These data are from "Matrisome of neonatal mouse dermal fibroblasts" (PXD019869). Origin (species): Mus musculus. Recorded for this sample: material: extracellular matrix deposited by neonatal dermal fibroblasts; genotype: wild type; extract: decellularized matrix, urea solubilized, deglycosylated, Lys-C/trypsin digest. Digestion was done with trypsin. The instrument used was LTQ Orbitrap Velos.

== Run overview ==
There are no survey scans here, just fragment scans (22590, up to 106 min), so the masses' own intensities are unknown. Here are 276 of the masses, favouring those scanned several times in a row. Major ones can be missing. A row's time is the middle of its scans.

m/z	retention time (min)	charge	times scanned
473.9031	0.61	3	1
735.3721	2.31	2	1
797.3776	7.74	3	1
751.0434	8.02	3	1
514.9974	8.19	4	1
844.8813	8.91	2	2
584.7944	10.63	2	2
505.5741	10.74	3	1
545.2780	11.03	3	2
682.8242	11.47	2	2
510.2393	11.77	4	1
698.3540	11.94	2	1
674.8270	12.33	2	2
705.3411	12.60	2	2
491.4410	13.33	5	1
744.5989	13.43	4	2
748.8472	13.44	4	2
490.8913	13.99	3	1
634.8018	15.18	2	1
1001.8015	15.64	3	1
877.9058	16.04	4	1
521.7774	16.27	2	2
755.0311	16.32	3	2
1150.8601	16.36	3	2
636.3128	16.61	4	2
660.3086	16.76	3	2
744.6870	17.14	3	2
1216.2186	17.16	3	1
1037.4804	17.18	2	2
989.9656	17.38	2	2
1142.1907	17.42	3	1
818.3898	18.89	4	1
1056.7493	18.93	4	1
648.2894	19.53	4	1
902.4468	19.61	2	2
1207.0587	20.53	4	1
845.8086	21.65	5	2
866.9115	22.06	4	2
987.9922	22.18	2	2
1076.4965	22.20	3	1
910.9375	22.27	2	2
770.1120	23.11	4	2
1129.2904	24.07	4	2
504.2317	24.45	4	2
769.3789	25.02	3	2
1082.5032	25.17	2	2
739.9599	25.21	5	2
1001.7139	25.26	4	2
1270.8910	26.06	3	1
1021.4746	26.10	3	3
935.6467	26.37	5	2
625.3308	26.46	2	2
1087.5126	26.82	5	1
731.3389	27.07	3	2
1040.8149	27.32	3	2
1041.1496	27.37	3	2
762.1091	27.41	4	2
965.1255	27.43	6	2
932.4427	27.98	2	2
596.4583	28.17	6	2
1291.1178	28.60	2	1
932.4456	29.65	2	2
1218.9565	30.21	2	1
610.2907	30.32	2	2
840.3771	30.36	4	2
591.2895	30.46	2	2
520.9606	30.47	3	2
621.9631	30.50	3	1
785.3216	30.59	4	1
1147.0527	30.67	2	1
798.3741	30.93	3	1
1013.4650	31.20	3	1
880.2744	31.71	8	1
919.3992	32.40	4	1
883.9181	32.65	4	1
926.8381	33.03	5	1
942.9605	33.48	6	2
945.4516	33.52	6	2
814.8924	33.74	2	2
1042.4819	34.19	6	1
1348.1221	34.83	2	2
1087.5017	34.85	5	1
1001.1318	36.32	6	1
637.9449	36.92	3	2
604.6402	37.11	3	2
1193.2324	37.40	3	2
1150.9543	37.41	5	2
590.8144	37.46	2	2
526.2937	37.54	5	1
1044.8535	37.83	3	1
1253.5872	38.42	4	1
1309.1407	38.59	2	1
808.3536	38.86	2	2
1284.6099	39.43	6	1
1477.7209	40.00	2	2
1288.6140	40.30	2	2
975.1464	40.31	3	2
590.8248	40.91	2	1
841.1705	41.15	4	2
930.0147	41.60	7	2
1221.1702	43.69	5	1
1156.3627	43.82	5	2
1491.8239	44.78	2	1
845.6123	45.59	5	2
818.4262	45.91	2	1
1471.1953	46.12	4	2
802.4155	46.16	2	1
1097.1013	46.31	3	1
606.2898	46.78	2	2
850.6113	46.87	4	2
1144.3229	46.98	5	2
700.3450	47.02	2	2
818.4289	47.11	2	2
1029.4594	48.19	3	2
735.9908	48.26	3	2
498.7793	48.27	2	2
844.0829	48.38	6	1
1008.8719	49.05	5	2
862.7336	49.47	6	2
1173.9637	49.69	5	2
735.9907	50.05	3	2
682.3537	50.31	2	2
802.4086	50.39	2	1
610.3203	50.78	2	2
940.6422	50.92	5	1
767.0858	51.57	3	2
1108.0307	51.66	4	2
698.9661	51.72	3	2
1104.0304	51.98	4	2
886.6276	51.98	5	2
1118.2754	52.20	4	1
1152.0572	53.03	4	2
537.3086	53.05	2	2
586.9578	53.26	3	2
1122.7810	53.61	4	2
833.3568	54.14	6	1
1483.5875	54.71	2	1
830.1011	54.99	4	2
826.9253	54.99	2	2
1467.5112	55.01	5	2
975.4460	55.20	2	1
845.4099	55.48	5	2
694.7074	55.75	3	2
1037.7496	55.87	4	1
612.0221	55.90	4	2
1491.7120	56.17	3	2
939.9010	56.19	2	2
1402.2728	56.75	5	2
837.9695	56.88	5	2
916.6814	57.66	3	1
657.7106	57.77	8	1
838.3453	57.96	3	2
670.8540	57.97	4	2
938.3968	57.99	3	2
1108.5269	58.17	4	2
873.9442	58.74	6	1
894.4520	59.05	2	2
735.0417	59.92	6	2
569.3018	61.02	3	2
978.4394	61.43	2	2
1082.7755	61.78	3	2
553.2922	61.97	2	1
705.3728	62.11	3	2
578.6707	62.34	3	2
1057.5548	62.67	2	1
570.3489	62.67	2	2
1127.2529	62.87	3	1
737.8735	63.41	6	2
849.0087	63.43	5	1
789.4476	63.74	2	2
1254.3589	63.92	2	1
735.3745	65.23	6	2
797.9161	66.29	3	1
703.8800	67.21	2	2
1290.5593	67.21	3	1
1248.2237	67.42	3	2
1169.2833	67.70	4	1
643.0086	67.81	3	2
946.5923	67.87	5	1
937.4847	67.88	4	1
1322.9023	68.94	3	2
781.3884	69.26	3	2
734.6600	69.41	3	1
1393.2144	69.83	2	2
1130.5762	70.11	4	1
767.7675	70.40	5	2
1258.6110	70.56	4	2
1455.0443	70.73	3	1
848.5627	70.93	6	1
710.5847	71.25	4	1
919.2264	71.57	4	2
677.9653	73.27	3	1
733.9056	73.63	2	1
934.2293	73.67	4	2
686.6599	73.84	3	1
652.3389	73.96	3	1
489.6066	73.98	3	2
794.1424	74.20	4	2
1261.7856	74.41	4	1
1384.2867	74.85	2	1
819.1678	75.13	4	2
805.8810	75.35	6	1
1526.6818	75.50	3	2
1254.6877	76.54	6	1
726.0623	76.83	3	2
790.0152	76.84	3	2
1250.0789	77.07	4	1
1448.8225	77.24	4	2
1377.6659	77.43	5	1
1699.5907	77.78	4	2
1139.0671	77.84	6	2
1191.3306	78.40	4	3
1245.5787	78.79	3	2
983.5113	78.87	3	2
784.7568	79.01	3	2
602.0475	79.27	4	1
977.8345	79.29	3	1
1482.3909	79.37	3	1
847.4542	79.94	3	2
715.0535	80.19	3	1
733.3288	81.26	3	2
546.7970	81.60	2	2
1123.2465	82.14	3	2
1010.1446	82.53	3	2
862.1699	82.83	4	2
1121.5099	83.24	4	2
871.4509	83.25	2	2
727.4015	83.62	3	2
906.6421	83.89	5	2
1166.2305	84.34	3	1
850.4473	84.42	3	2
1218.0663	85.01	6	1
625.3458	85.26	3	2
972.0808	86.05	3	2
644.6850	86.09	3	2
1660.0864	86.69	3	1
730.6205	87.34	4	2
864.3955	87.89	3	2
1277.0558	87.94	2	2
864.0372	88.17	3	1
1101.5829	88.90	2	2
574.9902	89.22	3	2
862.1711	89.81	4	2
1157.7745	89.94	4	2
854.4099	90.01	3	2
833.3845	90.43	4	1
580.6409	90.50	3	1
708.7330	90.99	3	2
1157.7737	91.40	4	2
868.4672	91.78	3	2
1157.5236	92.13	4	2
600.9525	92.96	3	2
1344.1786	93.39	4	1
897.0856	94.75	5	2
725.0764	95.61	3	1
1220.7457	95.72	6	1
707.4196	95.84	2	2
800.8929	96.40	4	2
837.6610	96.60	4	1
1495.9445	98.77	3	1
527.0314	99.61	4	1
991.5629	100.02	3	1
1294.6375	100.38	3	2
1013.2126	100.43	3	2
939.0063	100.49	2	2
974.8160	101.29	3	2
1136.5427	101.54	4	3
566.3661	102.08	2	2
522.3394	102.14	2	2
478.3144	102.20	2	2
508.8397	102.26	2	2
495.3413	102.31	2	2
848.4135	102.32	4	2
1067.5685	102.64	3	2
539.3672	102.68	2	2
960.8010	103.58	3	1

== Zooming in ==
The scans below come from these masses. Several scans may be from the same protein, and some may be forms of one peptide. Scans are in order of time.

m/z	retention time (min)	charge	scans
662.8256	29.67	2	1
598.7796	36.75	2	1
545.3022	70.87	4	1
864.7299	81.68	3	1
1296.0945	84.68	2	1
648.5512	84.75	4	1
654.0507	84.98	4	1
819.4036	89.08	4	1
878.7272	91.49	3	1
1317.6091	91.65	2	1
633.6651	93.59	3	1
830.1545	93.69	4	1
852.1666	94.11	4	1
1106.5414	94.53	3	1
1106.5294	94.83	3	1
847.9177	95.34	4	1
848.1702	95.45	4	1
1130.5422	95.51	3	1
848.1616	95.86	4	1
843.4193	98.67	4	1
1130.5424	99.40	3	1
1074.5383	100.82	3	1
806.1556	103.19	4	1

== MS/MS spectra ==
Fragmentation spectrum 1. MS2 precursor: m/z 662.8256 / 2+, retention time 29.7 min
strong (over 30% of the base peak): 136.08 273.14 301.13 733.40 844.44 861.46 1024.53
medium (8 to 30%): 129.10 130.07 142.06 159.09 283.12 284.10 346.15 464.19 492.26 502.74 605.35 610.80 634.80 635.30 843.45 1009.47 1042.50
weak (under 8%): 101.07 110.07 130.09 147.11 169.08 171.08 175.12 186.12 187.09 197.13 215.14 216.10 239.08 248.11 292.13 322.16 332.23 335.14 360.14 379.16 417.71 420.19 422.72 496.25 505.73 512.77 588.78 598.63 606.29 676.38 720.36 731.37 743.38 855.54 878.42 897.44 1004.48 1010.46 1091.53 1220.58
Peak annotations:
mz,ion
147.11,y1 +K
332.23,y3 +GK
492.26,y4 +C[Carbamidomethyl]
605.35,y5 +I
676.38,y6 +A
733.40,y7 +G
861.46,y8 +Q
1024.53,y9 +Y
512.77,y9^2
301.13,b2 +NW
464.19,b3 +Y
129.10,y1-H2O
130.09,y1-NH3
844.44,y8-NH3
422.72,y8-NH3^2
283.12,b2-H2O
284.10,b2-NH3
273.14,a2
186.12,internal-GK
292.13,internal-YQ
346.15,internal-C[Carbamidomethyl]GK
420.19,internal-YQGA
101.07,imm(Q)
136.08,imm(Y)
159.09,imm(W)
Interpretation: NWYQGAIC[Carbamidomethyl]GKK
ID confidence: near certain
Close rivals: none

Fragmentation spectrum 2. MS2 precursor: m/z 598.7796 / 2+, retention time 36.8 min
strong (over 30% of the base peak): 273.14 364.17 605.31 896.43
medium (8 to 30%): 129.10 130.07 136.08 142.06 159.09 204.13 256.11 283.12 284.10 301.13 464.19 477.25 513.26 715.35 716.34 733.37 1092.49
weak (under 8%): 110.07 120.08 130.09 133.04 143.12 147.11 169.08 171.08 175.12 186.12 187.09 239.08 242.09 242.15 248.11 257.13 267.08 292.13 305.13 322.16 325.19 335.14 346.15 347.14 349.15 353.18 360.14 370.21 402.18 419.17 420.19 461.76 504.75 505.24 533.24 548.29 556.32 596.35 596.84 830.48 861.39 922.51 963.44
Compared with scan 1, the neutral mass is about 128.09 Da lighter. The peaks in common include scan 1's b2, b3 and y1. Shifted by that mass: scan 1's y3 to 204.13 (y2 here), y4 to 364.17 (y3 here), y5 to 477.25 (y4 here), y6 to 548.29 (y5 here), y7 to 605.31 (y6 here).
Peak annotations:
mz,ion
147.11,y1 +K
204.13,y2 +G
364.17,y3 +C[Carbamidomethyl]
477.25,y4 +I
548.29,y5 +A
605.31,y6 +G
733.37,y7 +Q
896.43,y8 +Y
301.13,b2 +NW
464.19,b3 +Y
129.10,y1-H2O
130.09,y1-NH3
186.12,y2-H2O
346.15,y3-H2O
347.14,y3-NH3
716.34,y7-NH3
283.12,b2-H2O
284.10,b2-NH3
273.14,a2
242.15,internal-GAI
257.13,internal-QGA
292.13,internal-YQ
349.15,internal-YQG
370.21,internal-QGAI
402.18,internal-GAIC[Carbamidomethyl]
420.19,internal-YQGA
133.04,imm(C(cam))
136.08,imm(Y)
159.09,imm(W)
Interpretation: NWYQGAIC[Carbamidomethyl]GK
ID confidence: near certain
Close rivals: none

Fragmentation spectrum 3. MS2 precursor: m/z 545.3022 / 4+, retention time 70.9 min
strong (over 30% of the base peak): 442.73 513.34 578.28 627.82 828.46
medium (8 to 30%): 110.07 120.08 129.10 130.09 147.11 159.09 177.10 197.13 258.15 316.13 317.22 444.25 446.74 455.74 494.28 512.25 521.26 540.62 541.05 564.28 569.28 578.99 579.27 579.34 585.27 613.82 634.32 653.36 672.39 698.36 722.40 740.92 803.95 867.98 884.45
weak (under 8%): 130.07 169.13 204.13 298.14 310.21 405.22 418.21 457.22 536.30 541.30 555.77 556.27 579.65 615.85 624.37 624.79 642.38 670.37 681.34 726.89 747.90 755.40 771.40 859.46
Peak annotations:
mz,ion
147.11,y1 +K
444.25,y4 +PAE
615.85,y10^2
672.39,y11^2 +I
740.92,y12^2 +H
494.28,y12^3
457.22,b4
585.27,b6 +GA
698.36,b7 +I
418.21,b8^2 +H
803.95,b14^2
536.30,b14^3
867.98,b15^2 +Q
578.99,b15^3
129.10,y1-H2O
130.09,y1-NH3
258.15,y2-H2O
681.34,b7-NH3
859.46,b15-NH3^2
670.37,a7
541.05,precursor-NH3^4
298.14,internal-PAE
110.07,imm(H)
120.08,imm(F)
541.30,precursor-NH3^4 M+1
Interpretation: QGRN[Deamidated]GAIHIFREIIQPAEK
ID confidence: very likely
Close rivals: none

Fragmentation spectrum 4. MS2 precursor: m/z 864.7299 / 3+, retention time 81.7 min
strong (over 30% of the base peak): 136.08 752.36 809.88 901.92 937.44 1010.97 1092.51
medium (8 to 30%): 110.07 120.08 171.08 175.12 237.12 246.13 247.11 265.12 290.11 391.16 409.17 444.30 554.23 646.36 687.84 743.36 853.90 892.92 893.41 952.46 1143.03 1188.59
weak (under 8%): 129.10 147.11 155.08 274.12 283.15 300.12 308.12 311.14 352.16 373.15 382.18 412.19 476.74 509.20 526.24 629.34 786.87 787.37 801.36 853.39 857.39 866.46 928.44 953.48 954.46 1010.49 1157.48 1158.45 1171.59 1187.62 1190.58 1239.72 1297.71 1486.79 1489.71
Peak annotations:
mz,ion
175.12,y1 +R
444.30,y3 +IR
646.36,y5 +SD
687.84,y11^2
752.36,y12^2 +E
809.88,y13^2 +N[Deamidated]
853.39,y14^2 +S
901.92,y15^2 +P
937.44,y16^2 +A
1010.97,y17^2 +F
1092.51,y18^2 +Y
1143.03,y19^2 +T
308.12,b3 +GSY
409.17,b4 +T
629.34,y5-NH3
743.36,y12-H2O^2
801.36,y13-NH3^2
892.92,y15-H2O^2
893.41,y15-NH3^2
928.44,y16-H2O^2
290.11,b3-H2O
391.16,b4-H2O
554.23,b5-H2O
237.12,internal-YT-CO
247.11,internal-YT-H2O
265.12,internal-YT
300.12,internal-PSN[Deamidated]
412.19,internal-TYF
120.08,imm(F)
136.08,imm(Y)
853.90,y14^2 M+1
Interpretation: GSYTYFAPSN[Deamidated]EAWENLDSDIRR
ID confidence: near certain
Close rivals: none

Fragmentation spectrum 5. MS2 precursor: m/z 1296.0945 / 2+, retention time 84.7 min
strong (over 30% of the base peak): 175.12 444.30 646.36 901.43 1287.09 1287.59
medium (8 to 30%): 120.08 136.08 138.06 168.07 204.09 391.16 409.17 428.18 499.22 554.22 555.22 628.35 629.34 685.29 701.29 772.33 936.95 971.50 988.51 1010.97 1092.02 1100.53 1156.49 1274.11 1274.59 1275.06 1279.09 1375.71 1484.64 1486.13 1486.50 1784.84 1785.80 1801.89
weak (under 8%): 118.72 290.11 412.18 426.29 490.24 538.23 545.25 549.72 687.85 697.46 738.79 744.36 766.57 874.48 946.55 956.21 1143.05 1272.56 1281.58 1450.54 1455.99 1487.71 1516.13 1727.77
Against scan 4, this peptide measures about 0.99 Da lighter. The peaks in common include that scan's b4, y1, y3, y5 and y11^2. Shifted by that mass, divided by the ion's charge: scan 4's y15^2 to 901.43, y16^2 to 936.95, y18^2 to 1092.02.
Peak annotations:
mz,ion
175.12,y1 +R
444.30,y3 +IR
646.36,y5 +SD
874.48,y7 +LD
988.51,y8 +N
687.85,y11^2 +AWE
901.43,y15^2
936.95,y16^2 +A
1092.02,y18^2 +YF
409.17,b4
426.29,y3-H2O
628.35,y5-H2O
629.34,y5-NH3
744.36,y6-NH3
971.50,y8-NH3
1100.53,y9-NH3
1784.84,y15-NH3
290.11,b3-H2O
391.16,b4-H2O
554.22,b5-H2O
701.29,b6-H2O
772.33,b7-H2O
1287.09,precursor-H2O^2
1287.59,precursor-NH3^2
428.18,internal-PSNE
685.29,internal-PSNEAW
120.08,imm(F)
136.08,imm(Y)
Interpretation: GSYTYFAPSNEAWENLDSDIRR
ID confidence: very likely
Close rivals: none

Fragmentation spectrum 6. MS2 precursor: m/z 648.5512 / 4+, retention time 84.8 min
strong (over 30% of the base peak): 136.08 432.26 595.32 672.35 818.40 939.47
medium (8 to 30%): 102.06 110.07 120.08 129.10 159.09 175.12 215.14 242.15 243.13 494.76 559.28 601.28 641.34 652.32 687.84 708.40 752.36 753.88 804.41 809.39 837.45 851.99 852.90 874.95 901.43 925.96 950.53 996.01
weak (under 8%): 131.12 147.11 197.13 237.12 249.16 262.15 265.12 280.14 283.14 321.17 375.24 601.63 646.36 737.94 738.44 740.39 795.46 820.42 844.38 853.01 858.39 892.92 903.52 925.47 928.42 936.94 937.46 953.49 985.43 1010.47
The same neutral mass as scan 5, at another charge and at about the same time. The peaks in common include scan 5's y1, y5, y11^2, y15^2 and y16^2.
Peak annotations:
mz,ion
175.12,y1 +R
646.36,y5
494.76,y8^2 +NLD
559.28,y9^2 +E
652.32,y10^2 +W
687.84,y11^2 +A
752.36,y12^2 +E
809.39,y13^2 +N
852.90,y14^2 +S
901.43,y15^2 +P
601.28,y15^3
936.94,y16^2 +A
1010.47,y17^2 +F
844.38,y14-NH3^2
892.92,y15-NH3^2
928.42,y16-NH3^2
102.06,imm(E)
120.08,imm(F)
136.08,imm(Y)
159.09,imm(W)
Interpretation: GSYTYFAPSNEAWENLDSDIRR
ID confidence: near certain
Close rivals: none
Another precursor seems to contribute: TRDITGLREATEYEIELYGISR (4+, m/z 647.09): y2 262.15, y3 375.24, y4 432.26, y5 595.32, y6 708.40, y7 837.45, y8 950.53

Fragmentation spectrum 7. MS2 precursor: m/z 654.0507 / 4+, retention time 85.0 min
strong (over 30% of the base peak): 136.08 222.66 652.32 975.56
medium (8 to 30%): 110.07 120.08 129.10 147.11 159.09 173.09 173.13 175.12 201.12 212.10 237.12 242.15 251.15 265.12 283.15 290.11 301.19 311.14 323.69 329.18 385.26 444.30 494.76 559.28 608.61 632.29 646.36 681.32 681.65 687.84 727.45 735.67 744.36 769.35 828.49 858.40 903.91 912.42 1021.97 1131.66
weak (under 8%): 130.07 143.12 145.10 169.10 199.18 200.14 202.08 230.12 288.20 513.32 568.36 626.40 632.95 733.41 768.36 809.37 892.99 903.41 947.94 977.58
Against scan 6, the neutral mass is about 22.00 Da heavier. The peaks in common include that scan's y1, y5, y8^2, y9^2, y10^2 and y11^2. Moved by the same mass, divided by the ion's charge: that scan's y15^2 to 912.42, y15^3 to 608.61, y16^2 to 947.94.
Peak annotations:
mz,ion
175.12,y1 +R
444.30,y3 +IR
222.66,y3^2
646.36,y5 +SD
323.69,y5^2
494.76,y8^2 +NLD
559.28,y9^2 +E
652.32,y10^2 +W
687.84,y11^2 +A
912.42,y15^2
608.61,y15^3
947.94,y16^2 +A
632.29,y16^3
681.32,y17^3 +F
735.67,y18^3 +Y
769.35,y19^3 +T
744.36,y6-NH3
903.41,y15-H2O^2
903.91,y15-NH3^2
290.11,b3-H2O
169.10,internal-AP
202.08,internal-SN
237.12,internal-YT-CO
265.12,internal-YT
283.15,internal-YF-CO
311.14,internal-YF
120.08,imm(F)
136.08,imm(Y)
159.09,imm(W)
681.65,y17^3 M+1
Interpretation: GSYTYFAPSNEAWENLDSDIRR with a sodium ion in place of a proton (+21.982 Da) (unlocalised)
ID confidence: very likely
Close rivals: none

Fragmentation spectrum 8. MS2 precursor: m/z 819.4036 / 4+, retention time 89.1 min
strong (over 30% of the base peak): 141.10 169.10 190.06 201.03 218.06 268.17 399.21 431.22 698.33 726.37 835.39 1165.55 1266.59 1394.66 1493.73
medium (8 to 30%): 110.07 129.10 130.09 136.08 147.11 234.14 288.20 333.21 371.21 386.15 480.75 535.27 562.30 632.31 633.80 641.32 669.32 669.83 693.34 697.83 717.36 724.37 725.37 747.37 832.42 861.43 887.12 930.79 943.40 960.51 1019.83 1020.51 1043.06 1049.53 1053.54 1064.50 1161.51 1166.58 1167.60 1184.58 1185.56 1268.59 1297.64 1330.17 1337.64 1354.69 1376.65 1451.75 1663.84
Peak annotations:
mz,ion
147.11,y1 +K
234.14,y2 +S
333.21,y3 +V
535.27,y5 +SD
698.33,y6 +Y
835.39,y7 +H
1064.50,y9 +TQ
1165.55,y10 +T
1266.59,y11 +T
633.80,y11^2
1337.64,y12 +A
669.32,y12^2
1394.66,y13 +G
697.83,y13^2
1493.73,y14 +V
747.37,y14^2
1663.84,y16 +GI
832.42,y16^2
1049.53,y20^2
1167.60,y22^2 +HV
1330.17,y25^2 +PID
887.12,y25^3
930.79,y26^3 +M
218.06,b2 +GC[Carbamidomethyl]
386.15,b4 +PA
129.10,y1-H2O
130.09,y1-NH3
431.22,y4-NH3
1376.65,y13-H2O
190.06,a2
141.10,internal-PA-CO
169.10,internal-PA
268.17,internal-PAV
399.21,internal-PAVM
562.30,internal-PIDHV
725.37,internal-PIDHVY
110.07,imm(H)
136.08,imm(Y)
Interpretation: GC[Carbamidomethyl]PAVMPIDHVYGTLGIVGATTTQHYSDVSK
ID confidence: near certain
Close rivals: none

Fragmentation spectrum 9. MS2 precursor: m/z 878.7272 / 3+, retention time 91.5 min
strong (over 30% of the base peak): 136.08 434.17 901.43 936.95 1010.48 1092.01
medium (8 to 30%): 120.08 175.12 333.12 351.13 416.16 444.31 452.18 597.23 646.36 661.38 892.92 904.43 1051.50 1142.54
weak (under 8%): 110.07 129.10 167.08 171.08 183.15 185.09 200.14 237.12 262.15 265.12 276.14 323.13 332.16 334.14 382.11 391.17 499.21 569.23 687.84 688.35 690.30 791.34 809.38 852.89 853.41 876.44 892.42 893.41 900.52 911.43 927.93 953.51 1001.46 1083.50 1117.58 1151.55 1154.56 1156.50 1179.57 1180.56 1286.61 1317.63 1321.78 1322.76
Against scan 6, the neutral mass is about 42.98 Da heavier. Recurring here: scan 6's y1, y5, y11^2, y13^2, y14^2, y15^2, y16^2 and y17^2.
Peak annotations:
mz,ion
175.12,y1 +R
444.31,y3 +IR
646.36,y5 +SD
687.84,y11^2
809.38,y13^2 +NE
852.89,y14^2 +S
901.43,y15^2 +P
936.95,y16^2 +A
1010.48,y17^2 +F
1092.01,y18^2 +Y
1142.54,y19^2 +T
351.13,b3 +[Carbamyl]-GSY
452.18,b4 +T
1286.61,y10-NH3
892.42,y15-H2O^2
892.92,y15-NH3^2
927.93,y16-H2O^2
1001.46,y17-H2O^2
1083.50,y18-NH3^2
333.12,b3-H2O
434.17,b4-H2O
597.23,b5-H2O
323.13,a3
167.08,internal-PS-H2O
185.09,internal-PS
237.12,internal-YT-CO
265.12,internal-YT
120.08,imm(F)
136.08,imm(Y)
Interpretation: [Carbamyl]-GSYTYFAPSNEAWENLDSDIRR
ID confidence: likely
Close rivals: none

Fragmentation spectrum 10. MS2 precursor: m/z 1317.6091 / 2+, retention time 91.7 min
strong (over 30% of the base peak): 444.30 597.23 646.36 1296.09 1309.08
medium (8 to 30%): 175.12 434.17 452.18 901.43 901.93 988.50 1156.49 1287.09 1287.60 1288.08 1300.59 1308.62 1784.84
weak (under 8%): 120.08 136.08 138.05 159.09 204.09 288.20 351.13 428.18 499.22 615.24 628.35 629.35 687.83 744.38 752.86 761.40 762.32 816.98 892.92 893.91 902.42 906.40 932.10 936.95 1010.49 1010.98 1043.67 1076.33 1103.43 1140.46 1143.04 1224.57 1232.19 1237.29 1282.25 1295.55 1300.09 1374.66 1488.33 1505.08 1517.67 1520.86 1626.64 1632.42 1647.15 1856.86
Relative to scan 6, the neutral mass is about 43.03 Da heavier. The peaks in common include scan 6's y1, y5, y11^2, y15^2 and y16^2.
Peak annotations:
mz,ion
175.12,y1 +R
444.30,y3 +IR
646.36,y5 +SD
761.40,y6 +D
988.50,y8 +NL
1374.66,y11 +AWE
687.83,y11^2
901.43,y15^2
936.95,y16^2 +A
1010.49,y17^2 +F
351.13,b3 +[Carbamyl]-GSY
452.18,b4 +T
615.24,b5 +Y
762.32,b6 +F
628.35,y5-H2O
629.35,y5-NH3
744.38,y6-NH3
1784.84,y15-NH3
892.92,y15-NH3^2
434.17,b4-H2O
597.23,b5-H2O
1308.62,precursor-H2O^2
1309.08,precursor-NH3^2
428.18,internal-YTY
499.22,internal-PSNEA
120.08,imm(F)
136.08,imm(Y)
159.09,imm(W)
901.93,y15^2 M+1
Interpretation: [Carbamyl]-GSYTYFAPSNEAWENLDSDIRR
ID confidence: very likely
Close rivals: none

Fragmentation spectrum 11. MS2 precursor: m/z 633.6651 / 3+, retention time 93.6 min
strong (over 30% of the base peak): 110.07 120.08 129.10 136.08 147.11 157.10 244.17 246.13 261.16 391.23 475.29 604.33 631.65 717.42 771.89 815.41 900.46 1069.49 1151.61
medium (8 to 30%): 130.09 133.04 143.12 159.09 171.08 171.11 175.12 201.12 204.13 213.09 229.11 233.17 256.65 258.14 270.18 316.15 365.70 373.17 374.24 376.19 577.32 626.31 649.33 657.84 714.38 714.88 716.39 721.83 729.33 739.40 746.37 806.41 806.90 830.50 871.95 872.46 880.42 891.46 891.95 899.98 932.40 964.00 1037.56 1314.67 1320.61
Peak annotations: none
Interpretation: no peptide assigned

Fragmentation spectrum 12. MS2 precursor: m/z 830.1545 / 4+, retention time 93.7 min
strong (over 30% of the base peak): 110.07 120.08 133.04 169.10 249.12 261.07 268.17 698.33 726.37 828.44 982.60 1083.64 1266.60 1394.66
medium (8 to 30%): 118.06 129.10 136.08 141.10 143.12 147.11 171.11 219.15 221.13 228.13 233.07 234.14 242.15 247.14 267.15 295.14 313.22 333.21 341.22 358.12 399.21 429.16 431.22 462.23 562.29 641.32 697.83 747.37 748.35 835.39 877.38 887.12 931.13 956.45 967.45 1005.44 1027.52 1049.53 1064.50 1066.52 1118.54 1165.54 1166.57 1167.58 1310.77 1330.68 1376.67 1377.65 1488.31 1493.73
Against scan 8, the neutral mass is about 43.00 Da heavier. Recurring here: that scan's y11, y13, y13^2, y14, y14^2, y20^2, y22^2 and y25^3. Moved by the same mass: scan 8's b2 to 261.07, b4 to 429.16.
Peak annotations:
mz,ion
147.11,y1 +K
234.14,y2 +S
333.21,y3 +V
698.33,y6 +YSD
835.39,y7 +H
1064.50,y9 +TQ
1165.54,y10 +T
1266.60,y11 +T
1394.66,y13 +GA
697.83,y13^2
1493.73,y14 +V
747.37,y14^2
1049.53,y20^2
1167.58,y22^2 +HV
887.12,y25^3 +PID
261.07,b2 +[Carbamyl]-GC[Carbamidomethyl]
358.12,b3 +P
429.16,b4 +A
129.10,y1-H2O
431.22,y4-NH3
1118.54,b22-H2O^2
233.07,a2
228.13,internal-VGA
268.17,internal-PAV
341.22,internal-IVGA
399.21,internal-PAVM
110.07,imm(H)
133.04,imm(C(cam))
136.08,imm(Y)
Interpretation: [Carbamyl]-GC[Carbamidomethyl]PAVMPIDHVYGTLGIVGATTTQHYSDVSK
ID confidence: very likely
Close rivals: none

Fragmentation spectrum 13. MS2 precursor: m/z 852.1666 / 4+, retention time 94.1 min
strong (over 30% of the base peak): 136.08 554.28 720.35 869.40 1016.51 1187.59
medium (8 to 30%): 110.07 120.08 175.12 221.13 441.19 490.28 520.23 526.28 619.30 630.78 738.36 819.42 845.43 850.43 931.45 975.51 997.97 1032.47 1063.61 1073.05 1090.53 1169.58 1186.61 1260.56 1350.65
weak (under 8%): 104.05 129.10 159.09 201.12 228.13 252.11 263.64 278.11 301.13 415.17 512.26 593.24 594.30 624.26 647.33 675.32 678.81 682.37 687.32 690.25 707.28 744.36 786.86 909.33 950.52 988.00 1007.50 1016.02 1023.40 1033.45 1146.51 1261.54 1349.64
Peak annotations:
mz,ion
175.12,y1 +R
520.23,y4 +NC[Carbamidomethyl]A
619.30,y5 +V
720.35,y6 +T
819.42,y7 +V
975.51,y9 +GV
1090.53,y10 +N[Deamidated]
1187.59,y11 +P
594.30,y11^2
1350.65,y12 +Y
744.36,y13^2 +H
931.45,y16^2 +FIN
988.00,y17^2 +L
1016.51,y18^2 +G
1073.05,y19^2 +L
441.19,b4
554.28,b5 +I
738.36,b7 +PS
869.40,b8 +M
1032.47,b9 +Y
1146.51,b10 +N
1260.56,b11 +N
630.78,b11^2
687.32,b12^2 +L
252.11,y4-NH3^2
1169.58,y11-H2O
1007.50,y18-H2O^2
490.28,b5-CH4SO
678.81,b12-NH3^2
526.28,a5
201.12,internal-VT
228.13,internal-NL
278.11,internal-YN
301.13,internal-HY
512.26,internal-FINH
593.24,internal-PSMYN
707.28,internal-PSMYNN
104.05,imm(M)
110.07,imm(H)
120.08,imm(F)
136.08,imm(Y)
Interpretation: HGM[Oxidation]VIPSMYNNLGLFINHYPN[Deamidated]GVVTVNC[Carbamidomethyl]AR selected as M+1
ID confidence: very likely
Close rivals: none

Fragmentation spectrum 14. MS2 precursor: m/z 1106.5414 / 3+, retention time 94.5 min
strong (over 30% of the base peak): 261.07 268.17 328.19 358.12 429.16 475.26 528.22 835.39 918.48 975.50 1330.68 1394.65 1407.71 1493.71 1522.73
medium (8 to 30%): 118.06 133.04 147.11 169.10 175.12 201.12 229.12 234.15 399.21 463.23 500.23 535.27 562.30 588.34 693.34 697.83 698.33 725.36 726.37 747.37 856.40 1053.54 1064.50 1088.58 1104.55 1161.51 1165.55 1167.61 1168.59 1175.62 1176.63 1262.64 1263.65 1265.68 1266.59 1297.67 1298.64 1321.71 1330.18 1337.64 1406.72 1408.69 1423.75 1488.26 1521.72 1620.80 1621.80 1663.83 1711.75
Same neutral mass as scan 12, at another charge. The peaks in common include scan 12's y7, y9, y10, y11, y13, y13^2, y14 and y14^2.
Peak annotations:
mz,ion
147.11,y1 +K
234.15,y2 +S
535.27,y5 +SDV
698.33,y6 +Y
835.39,y7 +H
1064.50,y9 +TQ
1165.55,y10 +T
1266.59,y11 +T
1337.64,y12 +A
1394.65,y13 +G
697.83,y13^2
1493.71,y14 +V
747.37,y14^2
1663.83,y16 +GI
1330.18,y25^2
261.07,b2 +[Carbamyl]-GC[Carbamidomethyl]
358.12,b3 +P
429.16,b4 +A
528.22,b5 +V
856.40,b16^2
500.23,a5
169.10,internal-PA
201.12,internal-ID-CO
229.12,internal-ID
268.17,internal-PAV
399.21,internal-PAVM
463.23,internal-PIDH
562.30,internal-PIDHV
725.36,internal-PIDHVY
133.04,imm(C(cam))
1330.68,y25^2 M+1
Interpretation: [Carbamyl]-GC[Carbamidomethyl]PAVMPIDHVYGTLGIVGATTTQHYSDVSK
ID confidence: very likely
Close rivals: none

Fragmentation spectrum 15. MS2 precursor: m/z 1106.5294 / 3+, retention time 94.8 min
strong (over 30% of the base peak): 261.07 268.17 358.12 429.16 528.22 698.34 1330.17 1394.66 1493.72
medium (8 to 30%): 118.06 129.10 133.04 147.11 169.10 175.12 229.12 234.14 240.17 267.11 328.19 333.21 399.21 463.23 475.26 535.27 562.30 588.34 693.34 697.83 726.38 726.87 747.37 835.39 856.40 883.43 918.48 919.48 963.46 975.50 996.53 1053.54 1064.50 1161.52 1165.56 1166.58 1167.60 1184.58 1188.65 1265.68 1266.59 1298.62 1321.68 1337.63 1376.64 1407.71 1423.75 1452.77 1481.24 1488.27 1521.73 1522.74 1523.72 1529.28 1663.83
The same neutral mass as scan 12, at another charge. The peaks in common include scan 12's y9, y10, y11, y13, y13^2, y14, y14^2 and y22^2.
Peak annotations:
mz,ion
147.11,y1 +K
234.14,y2 +S
333.21,y3 +V
535.27,y5 +SD
698.34,y6 +Y
835.39,y7 +H
963.46,y8 +Q
1064.50,y9 +T
1165.56,y10 +T
1266.59,y11 +T
1337.63,y12 +A
1394.66,y13 +G
697.83,y13^2
1493.72,y14 +V
747.37,y14^2
1663.83,y16 +GI
1167.60,y22^2
1330.17,y25^2 +PID
1529.28,y29^2
261.07,b2 +[Carbamyl]-GC[Carbamidomethyl]
358.12,b3 +P
429.16,b4 +A
528.22,b5 +V
856.40,b16^2
129.10,y1-H2O
1376.64,y13-H2O
169.10,internal-PA
229.12,internal-ID
268.17,internal-PAV
399.21,internal-PAVM
463.23,internal-PIDH
562.30,internal-PIDHV
133.04,imm(C(cam))
Interpretation: [Carbamyl]-GC[Carbamidomethyl]PAVMPIDHVYGTLGIVGATTTQHYSDVSK
ID confidence: very likely
Close rivals: none

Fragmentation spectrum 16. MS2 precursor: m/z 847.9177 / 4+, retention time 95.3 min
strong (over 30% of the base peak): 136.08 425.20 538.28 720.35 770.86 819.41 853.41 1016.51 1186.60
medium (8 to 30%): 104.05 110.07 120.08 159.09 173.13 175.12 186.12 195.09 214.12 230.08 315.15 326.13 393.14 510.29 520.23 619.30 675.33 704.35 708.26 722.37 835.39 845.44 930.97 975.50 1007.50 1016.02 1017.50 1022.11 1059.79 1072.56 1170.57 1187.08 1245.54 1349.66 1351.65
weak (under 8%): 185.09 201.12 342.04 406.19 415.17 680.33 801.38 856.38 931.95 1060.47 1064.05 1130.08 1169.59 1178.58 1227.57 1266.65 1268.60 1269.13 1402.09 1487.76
Peak annotations:
mz,ion
175.12,y1 +R
406.19,y3 +C[Carbamidomethyl]A
520.23,y4 +N
619.30,y5 +V
720.35,y6 +T
819.41,y7 +V
975.50,y9 +GV
1186.60,y11 +PN
1349.66,y12 +Y
930.97,y16^2
1016.02,y18^2 +GL
1072.56,y19^2 +L
1130.08,y20^2 +N[Deamidated]
1187.08,y21^2 +N
195.09,b2 +HG
326.13,b3 +M
425.20,b4 +V
538.28,b5 +I
722.37,b7 +PS
853.41,b8 +M
1245.54,b11 +YNN[Deamidated]
1007.50,y18-NH3^2
1064.05,y19-NH3^2
1178.58,y21-NH3^2
704.35,b7-H2O
835.39,b8-H2O
1227.57,b22-NH3^2
510.29,a5
173.13,internal-VT-CO
185.09,internal-PS
186.12,internal-VN-CO
201.12,internal-VT
214.12,internal-VN
230.08,internal-NN[Deamidated]
393.14,internal-YNN[Deamidated]
415.17,internal-NHY
104.05,imm(M)
110.07,imm(H)
120.08,imm(F)
136.08,imm(Y)
1016.51,y18^2 M+1
Interpretation: HGMVIPSMYNN[Deamidated]LGLFINHYPNGVVTVNC[Carbamidomethyl]AR
ID confidence: likely
Close rivals: HGMVIPSMYN[Deamidated]NLGLFINHYPNGVVTVNC[Carbamidomethyl]AR [long shot]
The peaks do not settle the modification site.

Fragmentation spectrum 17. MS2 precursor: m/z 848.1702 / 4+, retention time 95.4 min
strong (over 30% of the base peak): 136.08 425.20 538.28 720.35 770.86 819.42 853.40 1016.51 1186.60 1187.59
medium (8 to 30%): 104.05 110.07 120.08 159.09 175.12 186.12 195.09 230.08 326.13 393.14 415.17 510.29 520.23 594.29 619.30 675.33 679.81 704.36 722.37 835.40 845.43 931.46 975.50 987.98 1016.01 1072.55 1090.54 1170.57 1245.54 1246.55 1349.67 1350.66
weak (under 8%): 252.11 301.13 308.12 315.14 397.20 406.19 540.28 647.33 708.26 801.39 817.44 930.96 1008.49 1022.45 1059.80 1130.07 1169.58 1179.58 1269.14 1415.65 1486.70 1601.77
Peak annotations:
mz,ion
175.12,y1 +R
406.19,y3 +C[Carbamidomethyl]A
520.23,y4 +N
619.30,y5 +V
720.35,y6 +T
819.42,y7 +V
975.50,y9 +GV
1090.54,y10 +N[Deamidated]
1187.59,y11 +P
594.29,y11^2
1350.66,y12 +Y
1601.77,y14 +NH
801.39,y14^2
931.46,y16^2 +FI
987.98,y17^2 +L
1016.51,y18^2 +G
1130.07,y20^2 +NL
1269.14,y22^2 +YN[Deamidated]
195.09,b2 +HG
326.13,b3 +M
425.20,b4 +V
538.28,b5 +I
722.37,b7 +PS
853.40,b8 +M
1245.54,b11 +YN[Deamidated]N
679.81,b12^2 +L
1415.65,b13 +G
252.11,y4-NH3^2
1169.58,y11-H2O
1170.57,y11-NH3
308.12,b3-H2O
704.36,b7-H2O
835.40,b8-H2O
510.29,a5
230.08,internal-N[Deamidated]N
393.14,internal-YN[Deamidated]N
415.17,internal-NHY
104.05,imm(M)
110.07,imm(H)
120.08,imm(F)
136.08,imm(Y)
1246.55,b11 M+1
Interpretation: HGMVIPSMYN[Deamidated]NLGLFINHYPN[Deamidated]GVVTVNC[Carbamidomethyl]AR
ID confidence: likely
Close rivals: HGMVIPSMYNN[Deamidated]LGLFINHYPN[Deamidated]GVVTVNC[Carbamidomethyl]AR [long shot]; HGMVIPSMYNNLGLFINHYPN[Deamidated]GVVTVNC[Carbamidomethyl]AR selected as M+1 [long shot]

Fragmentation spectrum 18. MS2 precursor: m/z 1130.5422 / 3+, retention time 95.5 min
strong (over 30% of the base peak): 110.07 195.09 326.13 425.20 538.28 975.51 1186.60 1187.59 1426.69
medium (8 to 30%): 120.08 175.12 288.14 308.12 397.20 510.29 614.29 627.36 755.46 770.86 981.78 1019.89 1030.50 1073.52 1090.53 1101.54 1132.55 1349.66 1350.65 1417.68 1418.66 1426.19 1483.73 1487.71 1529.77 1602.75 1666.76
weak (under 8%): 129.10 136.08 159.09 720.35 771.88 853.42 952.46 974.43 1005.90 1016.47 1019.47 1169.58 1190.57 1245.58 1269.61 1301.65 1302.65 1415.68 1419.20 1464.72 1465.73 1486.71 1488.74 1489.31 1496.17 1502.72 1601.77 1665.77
Peak annotations:
mz,ion
175.12,y1 +R
720.35,y6
975.51,y9 +GVV
1090.53,y10 +N[Deamidated]
1187.59,y11 +P
1350.65,y12 +Y
1487.71,y13 +H
1601.77,y14 +N
1426.19,y25^2
195.09,b2 +HG
326.13,b3 +M
425.20,b4 +V
538.28,b5 +I
853.42,b8 +PSM
1016.47,b9 +Y
1101.54,b19^2
1073.52,y10-NH3
1169.58,y11-H2O
1417.68,y25-NH3^2
308.12,b3-H2O
1426.69,b26-NH3^2
1483.73,b27-NH3^2
397.20,a4
510.29,a5
288.14,internal-GMV
110.07,imm(H)
120.08,imm(F)
136.08,imm(Y)
Interpretation: HGMVIPSMYNNLGLFINHYPN[Deamidated]GVVTVNC[Carbamidomethyl]AR selected as M+1
ID confidence: toss-up
Close rivals: HGMVIPSMYNNLGLFIN[Deamidated]HYPN[Deamidated]GVVTVNC[Carbamidomethyl]AR [long shot]; HGMVIPSMYNN[Deamidated]LGLFINHYPN[Deamidated]GVVTVNC[Carbamidomethyl]AR [long shot]; HGMVIPSMYN[Deamidated]NLGLFINHYPN[Deamidated]GVVTVNC[Carbamidomethyl]AR [long shot]

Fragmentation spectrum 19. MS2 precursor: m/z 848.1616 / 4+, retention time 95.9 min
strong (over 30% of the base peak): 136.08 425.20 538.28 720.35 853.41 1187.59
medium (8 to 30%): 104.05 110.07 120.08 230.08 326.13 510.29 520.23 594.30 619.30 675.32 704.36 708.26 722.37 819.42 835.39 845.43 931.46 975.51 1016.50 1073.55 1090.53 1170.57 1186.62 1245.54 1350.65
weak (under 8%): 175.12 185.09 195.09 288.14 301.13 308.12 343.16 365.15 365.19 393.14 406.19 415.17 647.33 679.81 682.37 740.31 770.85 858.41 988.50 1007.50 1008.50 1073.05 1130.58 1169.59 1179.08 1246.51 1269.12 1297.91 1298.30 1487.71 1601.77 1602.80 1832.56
Peak annotations:
mz,ion
175.12,y1 +R
406.19,y3 +C[Carbamidomethyl]A
520.23,y4 +N
619.30,y5 +V
720.35,y6 +T
819.42,y7 +V
975.51,y9 +GV
1090.53,y10 +N[Deamidated]
1187.59,y11 +P
594.30,y11^2
1350.65,y12 +Y
1487.71,y13 +H
931.46,y16^2 +FIN
1016.50,y18^2 +GL
1073.05,y19^2 +L
1269.12,y22^2 +YNN[Deamidated]
195.09,b2 +HG
326.13,b3 +M
425.20,b4 +V
538.28,b5 +I
722.37,b7 +PS
853.41,b8 +M
1245.54,b11 +YNN[Deamidated]
679.81,b12^2 +L
1007.50,y18-H2O^2
1179.08,y21-NH3^2
308.12,b3-H2O
704.36,b7-H2O
835.39,b8-H2O
510.29,a5
185.09,internal-PS
230.08,internal-NN[Deamidated]
288.14,internal-GMV
301.13,internal-HY
343.16,internal-NN[Deamidated]L
365.19,internal-INH
393.14,internal-YNN[Deamidated]
415.17,internal-NHY
104.05,imm(M)
110.07,imm(H)
120.08,imm(F)
136.08,imm(Y)
1073.55,y19^2 M+1
Interpretation: HGMVIPSMYNN[Deamidated]LGLFINHYPN[Deamidated]GVVTVNC[Carbamidomethyl]AR
ID confidence: likely
Close rivals: HGMVIPSMYN[Deamidated]NLGLFINHYPN[Deamidated]GVVTVNC[Carbamidomethyl]AR [long shot]
The peaks do not settle the modification site.

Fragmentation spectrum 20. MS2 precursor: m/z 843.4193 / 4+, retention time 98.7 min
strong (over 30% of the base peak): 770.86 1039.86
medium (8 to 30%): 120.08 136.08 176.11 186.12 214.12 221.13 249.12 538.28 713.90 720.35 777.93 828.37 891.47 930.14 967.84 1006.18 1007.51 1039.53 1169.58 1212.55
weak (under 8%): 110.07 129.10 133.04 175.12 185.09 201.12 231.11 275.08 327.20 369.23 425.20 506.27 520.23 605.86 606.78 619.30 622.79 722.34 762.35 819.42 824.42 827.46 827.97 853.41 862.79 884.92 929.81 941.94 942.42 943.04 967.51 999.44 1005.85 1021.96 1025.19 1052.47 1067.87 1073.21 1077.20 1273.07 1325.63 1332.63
Peak annotations:
mz,ion
175.12,y1 +R
520.23,y4 +NC[Carbamidomethyl]A
619.30,y5 +V
720.35,y6 +T
819.42,y7 +V
1169.58,y11
1332.63,y12 +Y
1007.51,y18^2
425.20,b4
538.28,b5 +I
853.41,b8 +PSM
622.79,b11^2 +YNN
110.07,imm(H)
120.08,imm(F)
133.04,imm(C(cam))
136.08,imm(Y)
Interpretation: HGMVIPSMYNNLGLFINHYPN[Ammonia-loss]GVVTVNC[Carbamidomethyl]AR
ID confidence: long shot
Close rivals: none

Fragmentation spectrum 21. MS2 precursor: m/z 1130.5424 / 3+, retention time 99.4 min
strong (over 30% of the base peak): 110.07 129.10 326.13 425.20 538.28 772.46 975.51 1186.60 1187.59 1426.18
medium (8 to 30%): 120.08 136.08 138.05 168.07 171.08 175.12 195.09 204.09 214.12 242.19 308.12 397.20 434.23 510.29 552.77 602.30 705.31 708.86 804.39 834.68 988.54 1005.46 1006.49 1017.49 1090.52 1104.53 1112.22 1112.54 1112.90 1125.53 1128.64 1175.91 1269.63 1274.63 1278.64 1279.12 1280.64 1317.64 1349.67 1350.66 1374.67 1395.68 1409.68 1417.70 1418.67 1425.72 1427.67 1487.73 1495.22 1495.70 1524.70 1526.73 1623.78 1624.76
Peak annotations:
mz,ion
175.12,y1 +R
975.51,y9
1090.52,y10 +N[Deamidated]
1187.59,y11 +P
1350.66,y12 +Y
1426.18,y25^2
195.09,b2 +HG
326.13,b3 +M
425.20,b4 +V
538.28,b5 +I
308.12,b3-H2O
397.20,a4
510.29,a5
214.12,internal-VN
110.07,imm(H)
120.08,imm(F)
136.08,imm(Y)
Interpretation: HGMVIPSMYNNLGLFINHYPN[Deamidated]GVVTVNC[Carbamidomethyl]AR selected as M+1
ID confidence: toss-up
Close rivals: HGMVIPSMYNN[Deamidated]LGLFINHYPN[Deamidated]GVVTVNC[Carbamidomethyl]AR [long shot]; HGMVIPSMYNNLGLFIN[Deamidated]HYPN[Deamidated]GVVTVNC[Carbamidomethyl]AR [long shot]; HGMVIPSMYN[Deamidated]NLGLFINHYPN[Deamidated]GVVTVNC[Carbamidomethyl]AR [long shot]

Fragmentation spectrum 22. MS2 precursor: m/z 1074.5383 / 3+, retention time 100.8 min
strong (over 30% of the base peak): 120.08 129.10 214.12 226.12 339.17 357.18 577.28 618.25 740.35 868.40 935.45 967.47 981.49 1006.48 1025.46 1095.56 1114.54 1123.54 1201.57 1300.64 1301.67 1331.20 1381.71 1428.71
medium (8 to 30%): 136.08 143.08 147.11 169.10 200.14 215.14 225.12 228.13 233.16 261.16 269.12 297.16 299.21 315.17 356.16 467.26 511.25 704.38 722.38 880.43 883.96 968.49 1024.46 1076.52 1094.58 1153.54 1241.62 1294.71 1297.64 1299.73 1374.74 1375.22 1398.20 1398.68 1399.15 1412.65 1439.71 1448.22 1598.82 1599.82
Peak annotations:
mz,ion
147.11,y1 +K
577.28,y5
740.35,y6 +Y
868.40,y7 +Q
967.47,y8 +V
1114.54,y9 +F
1201.57,y10 +S
1300.64,y11 +V
1428.71,y12 +Q
1598.82,y14 +GI
883.96,y16^2 +PA
261.16,b2 +FI
722.38,b6
129.10,y1-H2O
981.49,y18-H2O^2
1398.20,y26-H2O^2
1398.68,y26-NH3^2
704.38,b6-H2O
233.16,a2
226.12,internal-PAG
228.13,internal-VGA
297.16,internal-NTV-H2O
315.17,internal-NTV
467.26,internal-PAGIQ
120.08,imm(F)
136.08,imm(Y)
1599.82,y14 M+1
Interpretation: FIFNTVGAFDEVNPAGIQVSFVQYSDEVK selected as M+1
ID confidence: very likely
Close rivals: none

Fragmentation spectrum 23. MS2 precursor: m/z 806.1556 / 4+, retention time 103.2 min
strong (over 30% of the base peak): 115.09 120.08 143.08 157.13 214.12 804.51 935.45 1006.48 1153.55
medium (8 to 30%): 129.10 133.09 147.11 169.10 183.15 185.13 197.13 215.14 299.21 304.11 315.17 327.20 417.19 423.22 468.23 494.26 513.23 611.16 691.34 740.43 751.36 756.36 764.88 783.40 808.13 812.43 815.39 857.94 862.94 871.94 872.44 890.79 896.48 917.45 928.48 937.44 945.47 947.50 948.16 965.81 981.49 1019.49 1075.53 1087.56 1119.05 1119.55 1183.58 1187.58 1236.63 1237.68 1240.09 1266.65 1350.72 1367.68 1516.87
Peak annotations:
mz,ion
147.11,y1 +K
423.22,y3 +FE
494.26,y4 +A
935.45,y8
468.23,y8^2
1006.48,y9 +A
1153.55,y10 +F
1266.65,y11 +L
1367.68,y12 +T
1075.53,y19^2
1119.05,y20^2 +S
1183.58,y21^2 +E
965.81,y26^3
143.08,b2 +AA
214.12,b3 +A
327.20,b4 +I
129.10,y1-H2O
917.45,y8-H2O
981.49,y17-H2O^2
115.09,a2
299.21,a4
157.13,internal-AI-CO
169.10,internal-AP
185.13,internal-AI
197.13,internal-IT-H2O
215.14,internal-IT
304.11,internal-TSD
513.23,internal-PTNEA
120.08,imm(F)
1119.55,y20^2 M+1
Interpretation: AAAITSDLLESLGRDGHFTLFAPTNEAFEK
ID confidence: very likely
Close rivals: none

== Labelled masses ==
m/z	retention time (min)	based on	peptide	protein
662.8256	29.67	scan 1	NWYQGAIC[Carbamidomethyl]GKK	Postn
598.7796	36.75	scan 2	NWYQGAIC[Carbamidomethyl]GK	Postn
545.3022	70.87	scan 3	QGRN[Deamidated]GAIHIFREIIQPAEK	Postn
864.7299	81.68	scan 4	GSYTYFAPSN[Deamidated]EAWENLDSDIRR	Postn
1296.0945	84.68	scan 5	GSYTYFAPSNEAWENLDSDIRR	Postn
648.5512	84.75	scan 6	GSYTYFAPSNEAWENLDSDIRR	Postn
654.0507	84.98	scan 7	GSYTYFAPSNEAWENLDSDIRR + a sodium ion in place of a proton (+21.982 Da) (site open)	Postn
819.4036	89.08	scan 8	GC[Carbamidomethyl]PAVMPIDHVYGTLGIVGATTTQHYSDVSK	Postn
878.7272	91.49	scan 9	[Carbamyl]-GSYTYFAPSNEAWENLDSDIRR (uncertain)	Postn, if the peptide is right
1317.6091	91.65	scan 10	[Carbamyl]-GSYTYFAPSNEAWENLDSDIRR	Postn
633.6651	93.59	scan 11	unknown	-
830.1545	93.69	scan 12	[Carbamyl]-GC[Carbamidomethyl]PAVMPIDHVYGTLGIVGATTTQHYSDVSK	Postn
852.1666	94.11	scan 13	HGM[Oxidation]VIPSMYNNLGLFINHYPN[Deamidated]GVVTVNC[Carbamidomethyl]AR selected as M+1	Postn
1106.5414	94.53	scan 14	[Carbamyl]-GC[Carbamidomethyl]PAVMPIDHVYGTLGIVGATTTQHYSDVSK	Postn
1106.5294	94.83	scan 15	[Carbamyl]-GC[Carbamidomethyl]PAVMPIDHVYGTLGIVGATTTQHYSDVSK	Postn
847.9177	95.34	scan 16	HGMVIPSMYNN[Deamidated]LGLFINHYPNGVVTVNC[Carbamidomethyl]AR (site uncertain)	Postn
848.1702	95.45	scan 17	HGMVIPSMYN[Deamidated]NLGLFINHYPN[Deamidated]GVVTVNC[Carbamidomethyl]AR (modification uncertain)	Postn
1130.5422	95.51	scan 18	HGMVIPSMYNNLGLFINHYPN[Deamidated]GVVTVNC[Carbamidomethyl]AR selected as M+1 (modification uncertain)	Postn
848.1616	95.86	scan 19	HGMVIPSMYNN[Deamidated]LGLFINHYPN[Deamidated]GVVTVNC[Carbamidomethyl]AR (site uncertain)	Postn
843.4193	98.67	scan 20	HGMVIPSMYNNLGLFINHYPN[Ammonia-loss]GVVTVNC[Carbamidomethyl]AR (only a guess)	Postn, if the peptide is right
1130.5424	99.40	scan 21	HGMVIPSMYNNLGLFINHYPN[Deamidated]GVVTVNC[Carbamidomethyl]AR selected as M+1 (modification uncertain)	Postn
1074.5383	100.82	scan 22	FIFNTVGAFDEVNPAGIQVSFVQYSDEVK selected as M+1	Col12a1
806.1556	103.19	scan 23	AAAITSDLLESLGRDGHFTLFAPTNEAFEK	Postn

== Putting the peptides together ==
- Scans 1, 2, 3, 4, 5, 6, 7, 8, 10, 12, 13, 14, 15, 16, 17, 18, 19, 21 and 23: 7 peptides of Periostin (Postn, Q62009). These scans cover residues 64-74, 93-123, 132-153, 183-212, 254-283 and 481-499 of its 838 residues. Scans 9 and 20 may belong here too.